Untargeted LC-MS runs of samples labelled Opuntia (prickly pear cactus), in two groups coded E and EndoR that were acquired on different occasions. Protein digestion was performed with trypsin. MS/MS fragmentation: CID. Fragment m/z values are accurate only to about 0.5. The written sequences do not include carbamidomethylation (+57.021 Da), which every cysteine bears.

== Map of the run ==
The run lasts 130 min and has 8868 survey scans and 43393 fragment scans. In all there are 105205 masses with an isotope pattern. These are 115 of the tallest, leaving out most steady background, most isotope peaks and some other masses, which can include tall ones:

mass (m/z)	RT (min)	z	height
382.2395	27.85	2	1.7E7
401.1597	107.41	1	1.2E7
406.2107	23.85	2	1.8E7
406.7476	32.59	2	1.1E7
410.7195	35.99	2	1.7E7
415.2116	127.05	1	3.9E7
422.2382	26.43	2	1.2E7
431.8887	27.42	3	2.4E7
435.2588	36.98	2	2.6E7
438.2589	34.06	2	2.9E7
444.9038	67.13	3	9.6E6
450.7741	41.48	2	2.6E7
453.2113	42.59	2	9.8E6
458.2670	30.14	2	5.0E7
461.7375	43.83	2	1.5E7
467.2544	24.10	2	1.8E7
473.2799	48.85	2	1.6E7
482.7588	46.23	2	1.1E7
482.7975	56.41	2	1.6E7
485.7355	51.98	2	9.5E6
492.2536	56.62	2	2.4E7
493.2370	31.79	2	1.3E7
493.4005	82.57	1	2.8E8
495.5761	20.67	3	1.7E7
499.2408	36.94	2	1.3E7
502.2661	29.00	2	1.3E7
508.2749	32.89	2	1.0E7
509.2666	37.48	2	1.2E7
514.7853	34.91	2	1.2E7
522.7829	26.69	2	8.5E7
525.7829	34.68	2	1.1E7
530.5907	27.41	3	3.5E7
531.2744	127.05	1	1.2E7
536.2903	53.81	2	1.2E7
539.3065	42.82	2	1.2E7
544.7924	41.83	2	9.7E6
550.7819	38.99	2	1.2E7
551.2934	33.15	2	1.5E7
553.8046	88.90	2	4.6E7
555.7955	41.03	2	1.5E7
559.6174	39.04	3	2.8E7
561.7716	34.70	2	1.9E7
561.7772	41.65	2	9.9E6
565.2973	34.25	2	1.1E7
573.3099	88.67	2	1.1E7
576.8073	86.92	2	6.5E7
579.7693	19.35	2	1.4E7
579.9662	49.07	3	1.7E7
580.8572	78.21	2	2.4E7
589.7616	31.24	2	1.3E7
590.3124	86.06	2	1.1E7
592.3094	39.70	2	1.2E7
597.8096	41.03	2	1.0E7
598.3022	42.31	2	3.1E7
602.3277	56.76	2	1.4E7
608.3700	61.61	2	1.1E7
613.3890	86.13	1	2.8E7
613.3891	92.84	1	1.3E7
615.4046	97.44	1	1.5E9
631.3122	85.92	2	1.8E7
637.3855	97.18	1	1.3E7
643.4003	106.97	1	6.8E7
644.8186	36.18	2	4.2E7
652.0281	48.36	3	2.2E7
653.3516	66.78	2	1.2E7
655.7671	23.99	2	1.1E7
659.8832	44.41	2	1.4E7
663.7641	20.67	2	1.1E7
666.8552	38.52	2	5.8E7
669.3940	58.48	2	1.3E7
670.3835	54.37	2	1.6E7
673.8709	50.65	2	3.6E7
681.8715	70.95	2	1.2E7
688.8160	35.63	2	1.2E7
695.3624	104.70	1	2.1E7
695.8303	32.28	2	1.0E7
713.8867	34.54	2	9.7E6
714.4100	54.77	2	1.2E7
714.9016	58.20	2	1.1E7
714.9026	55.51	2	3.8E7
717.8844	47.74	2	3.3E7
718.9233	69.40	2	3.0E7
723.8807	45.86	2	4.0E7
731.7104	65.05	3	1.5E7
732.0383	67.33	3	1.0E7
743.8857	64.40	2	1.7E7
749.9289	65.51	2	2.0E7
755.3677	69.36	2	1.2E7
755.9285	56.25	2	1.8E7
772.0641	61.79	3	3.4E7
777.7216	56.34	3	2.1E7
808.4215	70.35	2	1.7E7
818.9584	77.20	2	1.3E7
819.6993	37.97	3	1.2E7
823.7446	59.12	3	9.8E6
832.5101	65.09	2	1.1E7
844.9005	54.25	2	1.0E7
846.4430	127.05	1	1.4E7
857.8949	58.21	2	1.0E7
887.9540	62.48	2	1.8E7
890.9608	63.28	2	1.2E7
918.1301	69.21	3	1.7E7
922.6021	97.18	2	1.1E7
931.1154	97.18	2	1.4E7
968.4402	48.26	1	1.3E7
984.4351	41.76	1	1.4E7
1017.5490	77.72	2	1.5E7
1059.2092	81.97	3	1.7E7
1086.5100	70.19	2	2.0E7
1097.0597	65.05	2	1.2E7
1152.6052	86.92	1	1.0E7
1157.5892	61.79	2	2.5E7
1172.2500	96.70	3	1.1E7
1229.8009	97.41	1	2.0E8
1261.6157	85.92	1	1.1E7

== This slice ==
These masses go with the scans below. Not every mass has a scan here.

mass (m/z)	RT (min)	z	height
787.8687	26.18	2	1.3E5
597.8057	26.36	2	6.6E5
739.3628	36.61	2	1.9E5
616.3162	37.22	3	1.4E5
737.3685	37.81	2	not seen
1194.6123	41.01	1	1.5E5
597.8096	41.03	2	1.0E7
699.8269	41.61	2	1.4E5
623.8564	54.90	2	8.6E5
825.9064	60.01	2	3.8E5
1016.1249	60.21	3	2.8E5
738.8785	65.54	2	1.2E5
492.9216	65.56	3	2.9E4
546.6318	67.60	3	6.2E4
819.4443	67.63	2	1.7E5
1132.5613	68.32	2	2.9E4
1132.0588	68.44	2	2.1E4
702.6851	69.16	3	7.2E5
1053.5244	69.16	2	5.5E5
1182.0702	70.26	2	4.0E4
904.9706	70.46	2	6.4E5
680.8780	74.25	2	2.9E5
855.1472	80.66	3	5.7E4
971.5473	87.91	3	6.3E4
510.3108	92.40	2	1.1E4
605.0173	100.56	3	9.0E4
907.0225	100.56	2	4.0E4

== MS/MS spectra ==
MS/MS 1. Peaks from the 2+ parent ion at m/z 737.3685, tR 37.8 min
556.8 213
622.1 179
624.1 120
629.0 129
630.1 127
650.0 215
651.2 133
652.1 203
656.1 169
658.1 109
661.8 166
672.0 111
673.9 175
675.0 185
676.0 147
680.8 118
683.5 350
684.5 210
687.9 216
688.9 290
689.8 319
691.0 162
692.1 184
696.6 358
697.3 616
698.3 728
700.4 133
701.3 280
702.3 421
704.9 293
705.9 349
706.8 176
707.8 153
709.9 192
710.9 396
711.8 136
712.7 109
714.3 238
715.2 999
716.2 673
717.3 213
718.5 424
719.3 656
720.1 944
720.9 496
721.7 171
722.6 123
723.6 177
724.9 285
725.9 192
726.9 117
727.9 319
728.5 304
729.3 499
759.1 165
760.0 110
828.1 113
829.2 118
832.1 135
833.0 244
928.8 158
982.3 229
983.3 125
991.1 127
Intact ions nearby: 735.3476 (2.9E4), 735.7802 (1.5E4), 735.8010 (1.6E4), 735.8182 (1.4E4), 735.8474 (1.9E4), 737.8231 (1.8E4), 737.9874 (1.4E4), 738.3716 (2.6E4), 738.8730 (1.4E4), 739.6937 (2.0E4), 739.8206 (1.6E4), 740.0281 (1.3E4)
Marked peaks: y7+ 715.2; precursor-H2O++ 728.5
What it could be:
1. SGANDSNLPSALATR	0.60

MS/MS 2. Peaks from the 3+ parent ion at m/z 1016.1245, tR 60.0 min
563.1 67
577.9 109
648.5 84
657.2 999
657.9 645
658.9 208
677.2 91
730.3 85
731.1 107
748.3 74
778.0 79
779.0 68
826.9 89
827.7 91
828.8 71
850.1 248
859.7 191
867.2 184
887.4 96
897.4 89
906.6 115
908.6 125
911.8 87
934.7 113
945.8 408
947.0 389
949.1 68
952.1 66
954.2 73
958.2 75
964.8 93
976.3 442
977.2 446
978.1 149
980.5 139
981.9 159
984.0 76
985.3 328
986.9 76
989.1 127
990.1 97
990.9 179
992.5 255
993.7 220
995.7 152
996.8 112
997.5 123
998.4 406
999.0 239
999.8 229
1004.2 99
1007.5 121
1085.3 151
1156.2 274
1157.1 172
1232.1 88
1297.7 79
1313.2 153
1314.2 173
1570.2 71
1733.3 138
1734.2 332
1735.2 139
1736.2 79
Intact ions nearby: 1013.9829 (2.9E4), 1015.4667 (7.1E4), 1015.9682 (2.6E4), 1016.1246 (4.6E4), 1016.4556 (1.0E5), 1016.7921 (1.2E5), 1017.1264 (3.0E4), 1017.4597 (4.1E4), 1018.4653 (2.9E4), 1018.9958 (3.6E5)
Marked peaks: y5+ 563.1; y7+ 748.3; y12++ 657.2; y13++ 731.1; y17++ 945.8; y18++ 995.7; b18++ 964.8; y7-H2O+ 730.3; y16-H2O++ 908.6
What it could be:
1. LGLGIDEEETVGDEEM[Oxidation]PPLEEGQAEESK	0.90

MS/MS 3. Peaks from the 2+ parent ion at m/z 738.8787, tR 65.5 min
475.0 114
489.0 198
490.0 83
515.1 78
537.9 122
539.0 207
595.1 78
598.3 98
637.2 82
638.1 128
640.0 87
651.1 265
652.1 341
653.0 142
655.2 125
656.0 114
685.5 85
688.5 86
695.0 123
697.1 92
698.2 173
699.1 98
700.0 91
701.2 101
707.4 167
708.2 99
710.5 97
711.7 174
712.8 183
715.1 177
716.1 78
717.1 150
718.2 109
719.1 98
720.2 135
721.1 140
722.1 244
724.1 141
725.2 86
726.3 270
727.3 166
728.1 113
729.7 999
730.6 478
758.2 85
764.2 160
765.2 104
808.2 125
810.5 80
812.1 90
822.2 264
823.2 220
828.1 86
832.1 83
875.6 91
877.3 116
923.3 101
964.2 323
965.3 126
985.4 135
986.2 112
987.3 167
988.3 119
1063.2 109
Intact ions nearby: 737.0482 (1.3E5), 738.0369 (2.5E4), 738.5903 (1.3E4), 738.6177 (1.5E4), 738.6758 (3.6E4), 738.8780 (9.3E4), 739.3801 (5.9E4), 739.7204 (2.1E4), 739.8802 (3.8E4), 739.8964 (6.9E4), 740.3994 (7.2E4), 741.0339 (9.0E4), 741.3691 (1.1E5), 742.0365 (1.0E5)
Marked peaks: y4+ 489.0; y5+ 652.1; y7+ 822.2; y8+ 985.4; b5+ 655.2; b4-NH3+ 475.0; b5-NH3+ 638.1; b7-NH3+ 808.2; precursor-H2O++ 729.7; y4+ 13C 490.0; y5+ 13C 653.0
What it could be:
1. QYSLYGLYSNLR	0.90

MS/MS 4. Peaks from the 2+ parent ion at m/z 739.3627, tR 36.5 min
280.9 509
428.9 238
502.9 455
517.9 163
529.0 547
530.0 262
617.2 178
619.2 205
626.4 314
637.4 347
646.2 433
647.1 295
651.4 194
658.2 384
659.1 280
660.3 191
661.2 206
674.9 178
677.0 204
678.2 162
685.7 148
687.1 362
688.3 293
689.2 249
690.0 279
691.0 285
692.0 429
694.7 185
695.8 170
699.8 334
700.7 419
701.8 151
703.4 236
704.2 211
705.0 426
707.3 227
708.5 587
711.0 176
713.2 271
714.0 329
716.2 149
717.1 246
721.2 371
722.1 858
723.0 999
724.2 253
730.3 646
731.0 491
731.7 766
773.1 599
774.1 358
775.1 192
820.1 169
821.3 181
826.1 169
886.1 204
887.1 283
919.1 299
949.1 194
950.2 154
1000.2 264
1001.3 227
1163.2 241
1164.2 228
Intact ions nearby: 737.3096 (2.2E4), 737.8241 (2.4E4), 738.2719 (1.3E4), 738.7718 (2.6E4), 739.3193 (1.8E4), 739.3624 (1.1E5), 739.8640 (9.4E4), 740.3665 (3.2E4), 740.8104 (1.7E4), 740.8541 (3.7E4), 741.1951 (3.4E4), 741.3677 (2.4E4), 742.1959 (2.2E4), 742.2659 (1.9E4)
Marked peaks: y5+ 529.0; y6+ 658.2; y7+ 773.1; y8+ 886.1; y9+ 1000.2; y10+ 1163.2; y11++ 646.2; b6+ 705.0; b7+ 820.1; b8+ 949.1; b6-H2O+ 687.1; precursor-H2O++ 730.3; y7+ 13C 774.1
What it could be:
1. VSQYNLDEPEGVK	0.99

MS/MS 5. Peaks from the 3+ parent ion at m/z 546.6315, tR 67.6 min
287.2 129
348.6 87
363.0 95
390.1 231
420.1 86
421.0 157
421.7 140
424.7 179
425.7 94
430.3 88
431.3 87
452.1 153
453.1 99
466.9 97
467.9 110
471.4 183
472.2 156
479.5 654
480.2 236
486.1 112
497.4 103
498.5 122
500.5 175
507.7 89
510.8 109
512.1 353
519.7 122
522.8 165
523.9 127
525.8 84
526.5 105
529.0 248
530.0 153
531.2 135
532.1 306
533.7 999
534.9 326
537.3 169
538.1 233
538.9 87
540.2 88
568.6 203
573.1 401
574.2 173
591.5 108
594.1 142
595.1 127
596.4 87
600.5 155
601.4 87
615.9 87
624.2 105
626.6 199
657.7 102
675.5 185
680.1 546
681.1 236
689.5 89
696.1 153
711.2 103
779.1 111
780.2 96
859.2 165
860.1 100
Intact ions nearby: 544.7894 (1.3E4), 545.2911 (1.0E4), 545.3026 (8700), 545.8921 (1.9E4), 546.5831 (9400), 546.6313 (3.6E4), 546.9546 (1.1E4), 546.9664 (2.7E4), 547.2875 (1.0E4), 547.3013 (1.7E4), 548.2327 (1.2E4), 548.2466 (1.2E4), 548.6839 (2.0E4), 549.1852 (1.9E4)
Marked peaks: y4+ 452.1; y6+ 680.1; b8++ 430.3; b9++ 479.5; b10++ 537.3; b11++ 594.1; b12++ 675.5; y6+ 13C 681.1
What it could be:
1. LPEAAITYVDLYAAK	0.90

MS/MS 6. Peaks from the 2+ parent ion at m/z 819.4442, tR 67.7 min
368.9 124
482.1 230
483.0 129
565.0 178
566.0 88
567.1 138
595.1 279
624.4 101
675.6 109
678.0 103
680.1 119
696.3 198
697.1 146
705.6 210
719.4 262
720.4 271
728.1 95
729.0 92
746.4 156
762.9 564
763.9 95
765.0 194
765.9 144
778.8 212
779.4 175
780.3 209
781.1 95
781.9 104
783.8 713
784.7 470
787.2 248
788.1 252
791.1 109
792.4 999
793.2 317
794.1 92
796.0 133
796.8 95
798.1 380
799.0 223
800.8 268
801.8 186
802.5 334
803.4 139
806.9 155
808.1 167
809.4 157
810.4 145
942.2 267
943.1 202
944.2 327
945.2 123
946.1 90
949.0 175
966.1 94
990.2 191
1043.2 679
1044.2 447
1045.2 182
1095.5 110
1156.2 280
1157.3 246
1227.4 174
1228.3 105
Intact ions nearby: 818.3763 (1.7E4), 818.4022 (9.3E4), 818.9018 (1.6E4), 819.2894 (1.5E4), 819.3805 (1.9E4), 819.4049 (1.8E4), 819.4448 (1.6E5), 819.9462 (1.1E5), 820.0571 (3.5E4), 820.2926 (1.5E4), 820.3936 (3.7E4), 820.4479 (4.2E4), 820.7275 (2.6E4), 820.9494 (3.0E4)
Marked peaks: y5+ 565.0; y6+ 680.1; y8+ 942.2; y9+ 1043.2; y10+ 1156.2; y11+ 1227.4; y14++ 762.9; b5+ 482.1; b6+ 595.1; b7+ 696.3; a6+ 567.1; y5+ 13C 566.0; y8+ 13C 943.1; y9+ 13C 1044.2; y10+ 13C 1157.3; y11+ 13C 1228.3
What it could be:
1. LPEAAITYVDLYAAK	0.99

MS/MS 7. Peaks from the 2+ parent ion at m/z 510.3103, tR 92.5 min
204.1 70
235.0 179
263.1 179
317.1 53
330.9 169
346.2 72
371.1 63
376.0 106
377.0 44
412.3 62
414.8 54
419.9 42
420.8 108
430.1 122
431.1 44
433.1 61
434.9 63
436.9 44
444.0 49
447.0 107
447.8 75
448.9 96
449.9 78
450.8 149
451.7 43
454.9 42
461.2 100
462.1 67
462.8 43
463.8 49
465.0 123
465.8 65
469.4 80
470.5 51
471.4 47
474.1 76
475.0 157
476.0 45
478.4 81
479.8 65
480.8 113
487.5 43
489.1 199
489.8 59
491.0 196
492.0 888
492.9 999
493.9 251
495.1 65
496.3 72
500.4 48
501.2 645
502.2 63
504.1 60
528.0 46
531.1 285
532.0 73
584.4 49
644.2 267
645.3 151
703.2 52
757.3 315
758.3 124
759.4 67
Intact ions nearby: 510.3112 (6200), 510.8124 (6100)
Marked peaks: y2+ 204.1; y3+ 317.1; y4+ 430.1; y5+ 531.1; y6+ 644.2; y7+ 757.3; b2+ 263.1; b3+ 376.0; b4+ 489.1; b6+ 703.2; a2+ 235.0; precursor-H2O++ 501.2; y4+ 13C 431.1; y5+ 13C 532.0; y7+ 13C 758.3
What it could be:
1. DFLLTLLGK	0.75

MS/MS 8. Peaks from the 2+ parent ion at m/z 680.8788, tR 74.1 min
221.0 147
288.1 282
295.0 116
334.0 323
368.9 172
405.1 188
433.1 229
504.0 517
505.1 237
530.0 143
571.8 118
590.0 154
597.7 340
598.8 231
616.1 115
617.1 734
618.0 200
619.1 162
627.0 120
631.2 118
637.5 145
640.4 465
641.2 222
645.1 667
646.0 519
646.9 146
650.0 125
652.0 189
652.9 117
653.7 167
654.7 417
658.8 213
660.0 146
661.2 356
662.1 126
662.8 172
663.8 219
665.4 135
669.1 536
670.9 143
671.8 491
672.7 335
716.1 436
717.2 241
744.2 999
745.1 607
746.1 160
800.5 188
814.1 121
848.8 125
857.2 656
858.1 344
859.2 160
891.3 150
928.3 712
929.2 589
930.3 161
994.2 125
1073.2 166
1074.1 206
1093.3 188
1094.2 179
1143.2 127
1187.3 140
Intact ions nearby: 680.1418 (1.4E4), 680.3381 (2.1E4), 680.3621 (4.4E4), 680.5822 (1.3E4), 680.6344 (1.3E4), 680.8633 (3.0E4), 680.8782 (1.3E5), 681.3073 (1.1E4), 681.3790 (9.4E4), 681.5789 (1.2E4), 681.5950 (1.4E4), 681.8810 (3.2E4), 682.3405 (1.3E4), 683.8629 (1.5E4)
Marked peaks: y2+ 288.1; y4+ 530.0; y5+ 645.1; y6+ 744.2; y7+ 857.2; y8+ 928.3; y10++ 571.8; b3+ 334.0; b4+ 433.1; b5+ 504.0; b6+ 617.1; b7+ 716.1; b10+ 1073.2; precursor-H2O++ 671.8; b5+ 13C 505.1; b6+ 13C 618.0; b7+ 13C 717.2; y6+ 13C 745.1; y7+ 13C 858.1
What it could be:
1. FADVAIVDEIIR	0.99

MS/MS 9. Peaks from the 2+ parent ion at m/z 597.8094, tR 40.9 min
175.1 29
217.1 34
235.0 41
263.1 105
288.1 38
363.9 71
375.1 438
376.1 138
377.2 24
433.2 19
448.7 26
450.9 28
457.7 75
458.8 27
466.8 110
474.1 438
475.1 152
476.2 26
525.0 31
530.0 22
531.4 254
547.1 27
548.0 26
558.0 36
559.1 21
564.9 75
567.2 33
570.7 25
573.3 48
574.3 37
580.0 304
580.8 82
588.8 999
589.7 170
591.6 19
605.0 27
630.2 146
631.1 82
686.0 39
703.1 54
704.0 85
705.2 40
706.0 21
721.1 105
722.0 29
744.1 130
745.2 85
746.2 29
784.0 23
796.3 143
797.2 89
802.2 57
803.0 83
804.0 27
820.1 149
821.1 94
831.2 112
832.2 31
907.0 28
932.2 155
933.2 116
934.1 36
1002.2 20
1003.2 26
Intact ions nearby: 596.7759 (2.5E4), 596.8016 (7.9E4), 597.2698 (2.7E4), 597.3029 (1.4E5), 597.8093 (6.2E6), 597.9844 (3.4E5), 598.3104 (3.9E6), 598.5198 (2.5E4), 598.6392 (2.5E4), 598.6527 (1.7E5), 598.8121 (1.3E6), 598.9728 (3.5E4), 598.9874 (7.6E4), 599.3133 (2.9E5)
Marked peaks: y1+ 175.1; y2+ 288.1; y3+ 375.1; y4+ 474.1; y5+ 573.3; y6+ 630.2; y7+ 744.1; y8+ 831.2; y9+ 932.2; y9++ 466.8; b2+ 263.1; b3+ 363.9; b4+ 450.9; b5+ 564.9; b7+ 721.1; b8+ 820.1; b5-H2O+ 547.1; b6-NH3+ 605.0; b7-H2O+ 703.1; b7-NH3+ 704.0; b8-H2O+ 802.2; b8-NH3+ 803.0; b10-H2O+ 1002.2; b10-NH3+ 1003.2; a2+ 235.0; precursor-H2O++ 588.8; y3+ 13C 376.1; y4+ 13C 475.1; b7-NH3+ 13C 705.2; b7+ 13C 722.0; b8-NH3+ 13C 804.0; b8+ 13C 821.1; y8+ 13C 832.2; y9+ 13C 933.2
What it could be:
1. FDTSNGVVSIR	0.99

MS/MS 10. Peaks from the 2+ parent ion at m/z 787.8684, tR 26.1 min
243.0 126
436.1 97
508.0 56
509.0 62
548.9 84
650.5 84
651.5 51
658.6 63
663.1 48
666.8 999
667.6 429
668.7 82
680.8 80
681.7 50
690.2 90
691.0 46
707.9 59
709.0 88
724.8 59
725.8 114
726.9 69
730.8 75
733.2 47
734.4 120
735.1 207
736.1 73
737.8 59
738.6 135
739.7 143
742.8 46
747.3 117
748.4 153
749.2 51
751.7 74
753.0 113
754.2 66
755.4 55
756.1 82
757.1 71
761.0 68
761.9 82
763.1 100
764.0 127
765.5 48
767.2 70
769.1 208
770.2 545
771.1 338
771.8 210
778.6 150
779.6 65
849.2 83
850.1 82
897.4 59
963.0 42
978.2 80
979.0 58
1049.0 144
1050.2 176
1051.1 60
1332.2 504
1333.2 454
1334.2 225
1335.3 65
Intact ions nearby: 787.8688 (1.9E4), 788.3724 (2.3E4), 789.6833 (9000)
Marked peaks: y4+ 436.1; y5+ 548.9; y7+ 735.1; y8+ 849.2; y9+ 978.2; y10+ 1049.0; y13+ 1332.2; y13++ 666.8; y14++ 730.8; b2+ 243.0; b9+ 897.4; b5-H2O+ 508.0; b5-NH3+ 509.0; b7-NH3+ 709.0; precursor-H2O++ 778.6; y7+ 13C 736.1; y9+ 13C 979.0; y13+ 13C 1333.2
What it could be:
1. NQPSVAENGEISDSK	0.99

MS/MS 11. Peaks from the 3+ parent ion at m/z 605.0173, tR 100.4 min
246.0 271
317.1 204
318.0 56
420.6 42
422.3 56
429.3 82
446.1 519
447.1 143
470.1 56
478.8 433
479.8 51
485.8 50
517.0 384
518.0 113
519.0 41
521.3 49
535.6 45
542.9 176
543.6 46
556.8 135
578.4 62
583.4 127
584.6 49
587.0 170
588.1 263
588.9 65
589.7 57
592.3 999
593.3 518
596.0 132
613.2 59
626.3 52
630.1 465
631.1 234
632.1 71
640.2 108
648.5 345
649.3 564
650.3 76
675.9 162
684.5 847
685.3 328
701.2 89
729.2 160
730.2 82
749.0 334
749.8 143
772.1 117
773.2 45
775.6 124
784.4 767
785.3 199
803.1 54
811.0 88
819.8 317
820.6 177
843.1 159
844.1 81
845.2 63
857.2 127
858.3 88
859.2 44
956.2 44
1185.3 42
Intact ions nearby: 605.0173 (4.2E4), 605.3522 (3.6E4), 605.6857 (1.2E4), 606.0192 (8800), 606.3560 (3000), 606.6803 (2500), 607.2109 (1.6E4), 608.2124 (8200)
Marked peaks: y2+ 246.0; y3+ 317.1; y4+ 446.1; y5+ 517.0; y6+ 630.1; y7+ 729.2; y8+ 857.2; y8++ 429.3; y9++ 485.8; y10++ 521.3; y11++ 556.8; b5+ 588.1; b6+ 701.2; b7+ 772.1; b8++ 422.3; b9+ 956.2; b9++ 478.8; b10++ 542.9; b11++ 592.3; b12++ 649.3; b13++ 684.5; b14++ 749.0; b15++ 784.4; b16++ 819.8; b11-H2O++ 583.4; b16-H2O++ 811.0; y16++ or b8+ 843.1; y4+ 13C 447.1; y5+ 13C 518.0; b5+ 13C 588.9; y6+ 13C 631.1; y7+ 13C 730.2; b7+ 13C 773.2; y8+ 13C 858.3
What it could be:
1. QAQFLLAAIQVIAEAAR	0.99

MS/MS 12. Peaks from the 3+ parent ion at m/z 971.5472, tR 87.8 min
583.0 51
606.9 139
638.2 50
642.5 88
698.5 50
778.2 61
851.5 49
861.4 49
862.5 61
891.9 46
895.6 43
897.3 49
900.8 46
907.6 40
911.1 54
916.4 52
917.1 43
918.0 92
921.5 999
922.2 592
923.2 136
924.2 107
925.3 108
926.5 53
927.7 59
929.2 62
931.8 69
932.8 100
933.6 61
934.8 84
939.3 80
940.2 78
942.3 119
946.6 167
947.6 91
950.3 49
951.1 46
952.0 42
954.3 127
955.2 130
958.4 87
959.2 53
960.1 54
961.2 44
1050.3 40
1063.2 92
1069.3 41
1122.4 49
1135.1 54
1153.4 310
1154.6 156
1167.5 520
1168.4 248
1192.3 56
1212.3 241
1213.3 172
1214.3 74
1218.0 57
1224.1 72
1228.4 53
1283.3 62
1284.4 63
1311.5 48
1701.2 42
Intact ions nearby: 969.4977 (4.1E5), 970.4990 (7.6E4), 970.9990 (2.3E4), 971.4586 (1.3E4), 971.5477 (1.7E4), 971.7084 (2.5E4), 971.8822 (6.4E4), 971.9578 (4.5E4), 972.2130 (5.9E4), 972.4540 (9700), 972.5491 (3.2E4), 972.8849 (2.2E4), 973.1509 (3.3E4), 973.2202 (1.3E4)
Marked peaks: y12++ 606.9; y13++ 642.5; y17++ 861.4; y18++ 925.3; y22++ 1167.5; b9+ 950.3
What it could be:
1. GPNPITQEILKPDLIAPGVNILAGWTGK	0.90

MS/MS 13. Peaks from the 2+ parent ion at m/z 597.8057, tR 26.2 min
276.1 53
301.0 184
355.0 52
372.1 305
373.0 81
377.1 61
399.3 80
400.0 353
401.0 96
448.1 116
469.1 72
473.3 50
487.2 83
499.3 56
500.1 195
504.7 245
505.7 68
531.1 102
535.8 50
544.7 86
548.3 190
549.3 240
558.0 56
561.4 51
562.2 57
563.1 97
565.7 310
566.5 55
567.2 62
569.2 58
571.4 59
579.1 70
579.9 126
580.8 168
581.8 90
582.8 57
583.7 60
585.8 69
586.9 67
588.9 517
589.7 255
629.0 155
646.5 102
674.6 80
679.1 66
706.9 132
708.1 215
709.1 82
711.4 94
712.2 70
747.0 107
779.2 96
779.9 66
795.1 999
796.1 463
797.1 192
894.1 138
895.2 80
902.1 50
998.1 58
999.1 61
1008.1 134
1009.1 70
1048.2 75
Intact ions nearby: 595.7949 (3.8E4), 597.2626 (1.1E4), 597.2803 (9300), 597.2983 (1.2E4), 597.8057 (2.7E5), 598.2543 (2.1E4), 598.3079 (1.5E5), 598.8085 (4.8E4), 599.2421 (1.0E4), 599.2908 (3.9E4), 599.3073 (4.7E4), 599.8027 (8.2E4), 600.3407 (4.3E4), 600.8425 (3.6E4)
Marked peaks: y2+ 276.1; y3+ 377.1; y4+ 448.1; y6+ 708.1; y7+ 795.1; y8+ 894.1; y9+ 1008.1; y9++ 504.7; y10++ 548.3; b3+ 301.0; b4+ 400.0; b5+ 487.2; b7+ 747.0; b10+ 1048.2; b5-H2O+ 469.1; b9-NH3+ 902.1; a4+ 372.1; precursor-H2O++ 588.9; b4+ 13C 401.0; y6+ 13C 709.1; y7+ 13C 796.1; y8+ 13C 895.2; y9+ 13C 1009.1
What it could be:
1. VSNVSLM[Oxidation]ATEK	0.99

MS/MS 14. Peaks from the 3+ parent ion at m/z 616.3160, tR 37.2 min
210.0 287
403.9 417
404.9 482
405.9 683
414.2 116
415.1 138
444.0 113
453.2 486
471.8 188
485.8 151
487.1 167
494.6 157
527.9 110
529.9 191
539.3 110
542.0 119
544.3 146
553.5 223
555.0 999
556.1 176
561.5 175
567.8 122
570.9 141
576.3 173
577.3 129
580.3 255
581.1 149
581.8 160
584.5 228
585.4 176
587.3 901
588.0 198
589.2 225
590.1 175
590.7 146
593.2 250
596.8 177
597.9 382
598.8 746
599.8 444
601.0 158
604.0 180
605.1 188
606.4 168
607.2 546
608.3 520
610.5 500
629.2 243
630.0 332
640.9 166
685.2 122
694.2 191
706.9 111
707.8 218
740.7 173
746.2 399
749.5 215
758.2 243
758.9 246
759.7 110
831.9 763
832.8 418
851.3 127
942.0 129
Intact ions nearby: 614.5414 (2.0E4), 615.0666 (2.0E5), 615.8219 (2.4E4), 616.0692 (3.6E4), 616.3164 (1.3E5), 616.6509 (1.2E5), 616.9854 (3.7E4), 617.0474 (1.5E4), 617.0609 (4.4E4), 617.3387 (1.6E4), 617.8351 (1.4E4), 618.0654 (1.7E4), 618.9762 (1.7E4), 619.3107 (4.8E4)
Marked peaks: y6+ 629.2; y8++ 453.2; y10++ 561.5; y11++ 630.0; y14++ 831.9; y14+++ 555.0; y15+++ 587.3; b5+ 589.2; b8++ 471.8; b9++ 553.5; b15++ 851.3; y4+ or b7++ 414.2
What it could be:
1. SPFQEHTDYLSKPIGK	0.99

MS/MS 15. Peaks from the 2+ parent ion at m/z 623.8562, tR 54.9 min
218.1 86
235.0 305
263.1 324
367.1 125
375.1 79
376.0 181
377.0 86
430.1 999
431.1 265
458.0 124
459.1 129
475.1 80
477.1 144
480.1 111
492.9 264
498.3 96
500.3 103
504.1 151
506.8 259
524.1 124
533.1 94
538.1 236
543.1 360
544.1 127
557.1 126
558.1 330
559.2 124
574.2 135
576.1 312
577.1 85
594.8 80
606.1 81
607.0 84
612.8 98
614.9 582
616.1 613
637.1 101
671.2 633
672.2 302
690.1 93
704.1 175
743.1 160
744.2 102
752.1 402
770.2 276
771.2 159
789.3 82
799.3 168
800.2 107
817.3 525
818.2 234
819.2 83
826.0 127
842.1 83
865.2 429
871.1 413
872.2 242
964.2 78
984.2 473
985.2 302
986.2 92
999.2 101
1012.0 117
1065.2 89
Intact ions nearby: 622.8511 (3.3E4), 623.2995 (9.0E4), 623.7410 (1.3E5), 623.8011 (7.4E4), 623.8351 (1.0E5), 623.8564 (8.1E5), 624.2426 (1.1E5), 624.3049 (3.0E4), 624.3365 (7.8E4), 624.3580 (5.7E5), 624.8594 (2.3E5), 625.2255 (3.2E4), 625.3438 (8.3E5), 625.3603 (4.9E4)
Marked peaks: y2+ 218.1; y4+ 430.1; y5+ 543.1; y6+ 671.2; y7+ 770.2; y8+ 871.1; y9+ 984.2; y9++ 492.9; y10++ 574.2; b2+ 263.1; b3+ 376.0; b4+ 477.1; b5+ 576.1; b6+ 704.1; b7+ 817.3; b4-H2O+ 459.1; b5-H2O+ 558.1; b7-H2O+ 799.3; a2+ 235.0; precursor-H2O++ 614.9; y4+ 13C 431.1; y5+ 13C 544.1; b5-H2O+ 13C 559.2; b5+ 13C 577.1; y6+ 13C 672.2; y7+ 13C 771.2; b7+ 13C 818.2; y8+ 13C 872.2; y9+ 13C 985.2
What it could be:
1. VYLTVQLPDAK	0.99

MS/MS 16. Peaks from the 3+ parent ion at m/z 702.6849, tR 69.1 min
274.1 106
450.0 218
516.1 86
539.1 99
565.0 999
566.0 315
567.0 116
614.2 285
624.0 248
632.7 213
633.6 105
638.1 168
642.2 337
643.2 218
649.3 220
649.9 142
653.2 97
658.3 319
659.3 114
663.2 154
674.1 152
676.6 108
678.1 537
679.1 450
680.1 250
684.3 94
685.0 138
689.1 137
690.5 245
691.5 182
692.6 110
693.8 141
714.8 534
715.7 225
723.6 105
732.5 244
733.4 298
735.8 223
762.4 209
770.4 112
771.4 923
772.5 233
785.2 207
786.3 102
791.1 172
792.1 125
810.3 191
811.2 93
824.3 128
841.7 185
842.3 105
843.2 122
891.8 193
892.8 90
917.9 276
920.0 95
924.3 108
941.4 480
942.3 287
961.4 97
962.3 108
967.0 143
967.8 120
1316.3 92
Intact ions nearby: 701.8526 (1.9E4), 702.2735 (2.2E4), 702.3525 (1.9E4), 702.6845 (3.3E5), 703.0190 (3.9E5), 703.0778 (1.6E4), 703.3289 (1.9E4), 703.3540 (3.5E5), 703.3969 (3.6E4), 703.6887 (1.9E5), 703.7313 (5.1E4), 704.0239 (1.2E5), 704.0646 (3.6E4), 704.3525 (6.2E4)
Marked peaks: y3+ 450.0; y4+ 565.0; y5+ 678.1; y6+ 791.1; y10++ 632.7; y11++ 689.1; y12++ 732.5; y17++ 961.4; b7+ 642.2; b9+ 842.3; b13++ 658.3; b14++ 714.8; b15++ 771.4; b13-H2O++ 649.3; b15-H2O++ 762.4; a7+ 614.2; y4+ 13C 566.0
What it could be:
1. IATGSLVSLSEQELIDCDR	0.99

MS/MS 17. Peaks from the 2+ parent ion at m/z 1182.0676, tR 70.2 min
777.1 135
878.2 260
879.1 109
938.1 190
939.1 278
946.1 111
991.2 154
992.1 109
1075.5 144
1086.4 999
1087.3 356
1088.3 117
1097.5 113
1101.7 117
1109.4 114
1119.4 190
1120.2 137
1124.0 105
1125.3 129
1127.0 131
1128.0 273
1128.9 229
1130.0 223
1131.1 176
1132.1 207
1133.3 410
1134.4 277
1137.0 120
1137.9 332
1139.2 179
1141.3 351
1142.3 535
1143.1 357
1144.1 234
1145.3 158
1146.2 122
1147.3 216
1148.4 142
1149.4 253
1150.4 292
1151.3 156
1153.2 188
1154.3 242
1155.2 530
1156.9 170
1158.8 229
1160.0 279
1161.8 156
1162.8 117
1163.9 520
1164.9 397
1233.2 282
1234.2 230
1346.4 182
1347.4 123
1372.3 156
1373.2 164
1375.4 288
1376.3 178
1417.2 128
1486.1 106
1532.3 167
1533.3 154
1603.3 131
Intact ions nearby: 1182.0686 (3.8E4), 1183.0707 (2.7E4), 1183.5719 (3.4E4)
Marked peaks: y10+ 1119.4; y10+ 13C 1120.2
What it could be:
1. VLAM[Oxidation]EAEADALNQLTSDELEGK	0.90

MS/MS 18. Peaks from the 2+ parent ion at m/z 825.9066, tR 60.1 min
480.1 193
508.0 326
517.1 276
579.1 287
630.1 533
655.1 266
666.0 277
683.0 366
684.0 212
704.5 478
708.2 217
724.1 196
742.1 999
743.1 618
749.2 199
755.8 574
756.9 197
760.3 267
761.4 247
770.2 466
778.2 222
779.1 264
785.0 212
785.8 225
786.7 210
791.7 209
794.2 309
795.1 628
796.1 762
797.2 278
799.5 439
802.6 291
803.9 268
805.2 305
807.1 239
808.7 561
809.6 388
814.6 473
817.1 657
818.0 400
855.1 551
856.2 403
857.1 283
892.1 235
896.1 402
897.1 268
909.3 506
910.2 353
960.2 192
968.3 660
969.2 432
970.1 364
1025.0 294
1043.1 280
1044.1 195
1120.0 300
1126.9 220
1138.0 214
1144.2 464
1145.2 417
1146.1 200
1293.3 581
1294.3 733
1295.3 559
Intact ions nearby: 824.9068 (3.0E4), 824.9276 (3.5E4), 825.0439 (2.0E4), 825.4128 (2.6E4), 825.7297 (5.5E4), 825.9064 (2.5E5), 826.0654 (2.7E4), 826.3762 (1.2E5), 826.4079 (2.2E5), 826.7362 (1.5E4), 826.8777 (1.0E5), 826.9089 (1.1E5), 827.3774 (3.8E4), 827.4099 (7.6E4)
Marked peaks: y4+ 508.0; y5+ 655.1; y6+ 742.1; y7+ 855.1; y8+ 968.3; y11+ 1293.3; b6+ 683.0; b7+ 796.1; b8+ 909.3; y6-H2O+ 724.1; b6-NH3+ 666.0; b7-H2O+ 778.2; b7-NH3+ 779.1; b8-NH3+ 892.1; precursor-H2O++ 817.1; b6+ 13C 684.0; y6+ 13C 743.1; b7+ 13C 797.2; b8+ 13C 910.2; y8+ 13C 969.2
What it could be:
1. NENPEVIISFDM[Oxidation]VK	0.99

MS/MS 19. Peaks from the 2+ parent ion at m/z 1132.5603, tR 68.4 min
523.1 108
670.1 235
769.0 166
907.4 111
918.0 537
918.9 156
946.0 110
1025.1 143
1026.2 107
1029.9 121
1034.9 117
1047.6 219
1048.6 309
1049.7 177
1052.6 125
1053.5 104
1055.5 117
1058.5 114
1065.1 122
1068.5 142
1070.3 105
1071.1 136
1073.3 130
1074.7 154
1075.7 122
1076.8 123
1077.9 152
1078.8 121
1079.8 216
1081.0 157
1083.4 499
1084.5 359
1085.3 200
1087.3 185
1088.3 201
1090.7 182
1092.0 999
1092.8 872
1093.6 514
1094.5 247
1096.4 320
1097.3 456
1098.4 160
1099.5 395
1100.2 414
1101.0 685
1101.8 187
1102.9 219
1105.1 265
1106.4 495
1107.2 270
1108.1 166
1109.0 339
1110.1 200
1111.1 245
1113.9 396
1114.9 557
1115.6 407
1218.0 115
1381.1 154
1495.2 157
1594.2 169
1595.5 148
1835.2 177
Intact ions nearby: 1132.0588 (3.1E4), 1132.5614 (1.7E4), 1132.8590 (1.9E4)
Marked peaks: no ion series assigned
What it could be: none found

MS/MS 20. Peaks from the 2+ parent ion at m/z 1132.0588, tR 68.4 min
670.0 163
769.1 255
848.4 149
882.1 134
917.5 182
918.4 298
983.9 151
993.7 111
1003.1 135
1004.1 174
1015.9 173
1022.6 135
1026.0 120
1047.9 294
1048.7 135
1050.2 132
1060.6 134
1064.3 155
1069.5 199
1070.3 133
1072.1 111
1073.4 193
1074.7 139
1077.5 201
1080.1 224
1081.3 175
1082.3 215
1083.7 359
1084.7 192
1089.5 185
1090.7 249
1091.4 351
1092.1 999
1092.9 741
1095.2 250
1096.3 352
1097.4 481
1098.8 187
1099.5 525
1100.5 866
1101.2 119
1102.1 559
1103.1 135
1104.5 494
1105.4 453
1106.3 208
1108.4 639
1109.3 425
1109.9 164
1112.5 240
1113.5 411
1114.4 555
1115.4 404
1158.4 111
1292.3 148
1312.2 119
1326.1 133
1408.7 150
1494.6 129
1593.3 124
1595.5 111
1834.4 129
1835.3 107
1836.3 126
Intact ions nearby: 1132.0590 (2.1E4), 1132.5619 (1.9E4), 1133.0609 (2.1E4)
Marked peaks: y6+ 670.0; y7+ 769.1; y19++ 1047.9; b14+ 1494.6
What it could be:
1. APPYPGQDSLQQVIVFGDM[Oxidation]GK	0.60
2. LNPSSATCSLAAASASTSASPRR	0.15

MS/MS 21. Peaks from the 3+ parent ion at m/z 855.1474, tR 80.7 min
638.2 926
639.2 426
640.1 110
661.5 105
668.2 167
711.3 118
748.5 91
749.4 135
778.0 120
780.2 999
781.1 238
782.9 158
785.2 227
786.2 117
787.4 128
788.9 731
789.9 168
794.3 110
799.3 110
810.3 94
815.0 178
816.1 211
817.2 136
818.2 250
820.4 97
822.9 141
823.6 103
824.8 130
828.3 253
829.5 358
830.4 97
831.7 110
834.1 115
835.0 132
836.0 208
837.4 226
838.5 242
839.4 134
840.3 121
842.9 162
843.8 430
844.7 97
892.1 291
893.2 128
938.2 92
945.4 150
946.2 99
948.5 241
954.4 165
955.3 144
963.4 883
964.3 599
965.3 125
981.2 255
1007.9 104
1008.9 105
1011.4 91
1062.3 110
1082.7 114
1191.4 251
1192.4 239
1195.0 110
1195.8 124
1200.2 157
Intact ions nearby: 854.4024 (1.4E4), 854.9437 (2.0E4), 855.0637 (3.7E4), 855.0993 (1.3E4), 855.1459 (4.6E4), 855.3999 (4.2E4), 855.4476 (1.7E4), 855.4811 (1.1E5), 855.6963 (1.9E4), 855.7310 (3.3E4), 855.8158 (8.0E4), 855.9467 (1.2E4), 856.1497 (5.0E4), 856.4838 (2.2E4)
Marked peaks: y6+ 638.2; y7+ 785.2; y17++ 948.5; b7+ 668.2; b14++ 711.3; b18++ 963.4; b23++ 1195.0; y6+ 13C 639.2; y7+ 13C 786.2
What it could be:
1. TLSPLGVSQQVIVVNDQFPGPLVR	0.35

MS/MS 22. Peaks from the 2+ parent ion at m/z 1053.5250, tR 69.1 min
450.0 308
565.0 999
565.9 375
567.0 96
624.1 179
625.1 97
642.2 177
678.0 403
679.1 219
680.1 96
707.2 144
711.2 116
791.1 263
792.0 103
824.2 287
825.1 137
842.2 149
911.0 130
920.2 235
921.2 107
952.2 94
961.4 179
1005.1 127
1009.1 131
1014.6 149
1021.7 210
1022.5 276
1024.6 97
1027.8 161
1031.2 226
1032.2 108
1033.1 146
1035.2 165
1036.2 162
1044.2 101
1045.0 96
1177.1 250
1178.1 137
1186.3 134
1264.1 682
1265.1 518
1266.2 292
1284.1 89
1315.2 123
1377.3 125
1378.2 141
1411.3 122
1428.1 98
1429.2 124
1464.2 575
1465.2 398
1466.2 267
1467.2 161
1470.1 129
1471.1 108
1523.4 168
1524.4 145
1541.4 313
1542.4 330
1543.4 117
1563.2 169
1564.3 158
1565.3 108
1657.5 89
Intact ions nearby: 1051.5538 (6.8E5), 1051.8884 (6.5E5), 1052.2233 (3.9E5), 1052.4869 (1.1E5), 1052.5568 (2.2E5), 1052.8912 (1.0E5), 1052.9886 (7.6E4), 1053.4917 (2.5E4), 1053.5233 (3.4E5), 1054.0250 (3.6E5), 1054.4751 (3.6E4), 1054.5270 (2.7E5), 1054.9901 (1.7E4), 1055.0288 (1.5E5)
Same neutral mass as scan 16, in a different charge state and at about the same time. The peaks in common include scan 16's b7+, b9+, y3+, y4+, y5+, y6+ and y17++.
Marked peaks: y3+ 450.0; y4+ 565.0; y5+ 678.0; y6+ 791.1; y7+ 920.2; y9+ 1177.1; y10+ 1264.1; y11+ 1377.3; y12+ 1464.2; y17++ 961.4; b7+ 642.2; b9+ 842.2; b12+ 1186.3; b13+ 1315.2; b15+ 1541.4; y8-NH3+ 1031.2; b7-H2O+ 624.1; b8-H2O+ 711.2; b9-H2O+ 824.2; precursor-H2O++ 1044.2; y4+ 13C 565.9; b7-H2O+ 13C 625.1; y5+ 13C 679.1; y6+ 13C 792.0; b9-H2O+ 13C 825.1; y7+ 13C 921.2; y8-NH3+ 13C 1032.2; y9+ 13C 1178.1; y10+ 13C 1265.1; y12+ 13C 1465.2; b15+ 13C 1542.4
What it could be:
1. IATGSLVSLSEQELIDCDR	0.99

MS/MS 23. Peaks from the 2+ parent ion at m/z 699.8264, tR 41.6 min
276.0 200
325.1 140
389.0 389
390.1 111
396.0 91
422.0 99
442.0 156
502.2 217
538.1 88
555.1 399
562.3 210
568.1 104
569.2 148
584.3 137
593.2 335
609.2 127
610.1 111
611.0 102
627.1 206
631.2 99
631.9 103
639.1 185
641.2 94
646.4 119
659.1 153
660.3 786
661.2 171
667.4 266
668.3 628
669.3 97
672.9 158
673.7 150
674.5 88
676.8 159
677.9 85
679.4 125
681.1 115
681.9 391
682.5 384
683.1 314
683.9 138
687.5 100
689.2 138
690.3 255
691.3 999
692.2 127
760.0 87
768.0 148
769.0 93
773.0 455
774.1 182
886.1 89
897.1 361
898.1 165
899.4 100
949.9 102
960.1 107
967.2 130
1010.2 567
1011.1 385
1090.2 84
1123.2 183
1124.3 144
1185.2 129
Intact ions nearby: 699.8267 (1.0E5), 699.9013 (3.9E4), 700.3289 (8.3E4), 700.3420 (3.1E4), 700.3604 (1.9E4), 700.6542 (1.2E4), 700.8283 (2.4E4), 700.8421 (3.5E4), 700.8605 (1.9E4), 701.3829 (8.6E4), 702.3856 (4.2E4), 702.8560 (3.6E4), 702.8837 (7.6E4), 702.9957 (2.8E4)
Marked peaks: y4+ 568.1; y5+ 639.1; y6+ 768.0; y7+ 897.1; y8+ 1010.2; y9+ 1123.2; y9++ 562.3; b2+ 276.0; b3+ 389.0; b4+ 502.2; b5+ 631.2; b6+ 760.0; b8+ 960.1; y3-NH3+ 422.0; b3+ 13C 390.1; y6+ 13C 769.0; y7+ 13C 898.1; y8+ 13C 1011.1; y9+ 13C 1124.3
What it could be:
1. M[Oxidation]QIIEEAEEYK	0.50
2. M[Oxidation]QILEEAEEYK	0.50

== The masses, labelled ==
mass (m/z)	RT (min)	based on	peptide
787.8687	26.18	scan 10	NQPSVAENGEISDSK
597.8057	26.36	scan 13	VSNVSLM[Oxidation]ATEK
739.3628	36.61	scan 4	VSQYNLDEPEGVK
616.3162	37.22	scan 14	SPFQEHTDYLSKPIGK
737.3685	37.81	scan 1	SGANDSNLPSALATR (uncertain)
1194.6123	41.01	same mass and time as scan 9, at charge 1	FDTSNGVVSIR
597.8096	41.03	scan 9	FDTSNGVVSIR
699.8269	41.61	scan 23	M[Oxidation]QIIEEAEEYK (I or L uncertain)
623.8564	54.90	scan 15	VYLTVQLPDAK
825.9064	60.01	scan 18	NENPEVIISFDM[Oxidation]VK
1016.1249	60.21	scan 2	LGLGIDEEETVGDEEM[Oxidation]PPLEEGQAEESK
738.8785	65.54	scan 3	QYSLYGLYSNLR
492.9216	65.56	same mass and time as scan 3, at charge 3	QYSLYGLYSNLR
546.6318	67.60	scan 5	LPEAAITYVDLYAAK
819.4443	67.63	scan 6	LPEAAITYVDLYAAK
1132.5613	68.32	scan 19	unassigned
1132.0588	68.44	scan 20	APPYPGQDSLQQVIVFGDM[Oxidation]GK (uncertain)
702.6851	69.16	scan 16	IATGSLVSLSEQELIDCDR
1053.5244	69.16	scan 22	IATGSLVSLSEQELIDCDR
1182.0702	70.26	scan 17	VLAM[Oxidation]EAEADALNQLTSDELEGK
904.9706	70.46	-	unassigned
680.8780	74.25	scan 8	FADVAIVDEIIR
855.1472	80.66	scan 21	TLSPLGVSQQVIVVNDQFPGPLVR (only a guess)
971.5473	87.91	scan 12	GPNPITQEILKPDLIAPGVNILAGWTGK
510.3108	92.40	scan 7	DFLLTLLGK (uncertain)
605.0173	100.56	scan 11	QAQFLLAAIQVIAEAAR
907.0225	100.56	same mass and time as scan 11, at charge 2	QAQFLLAAIQVIAEAAR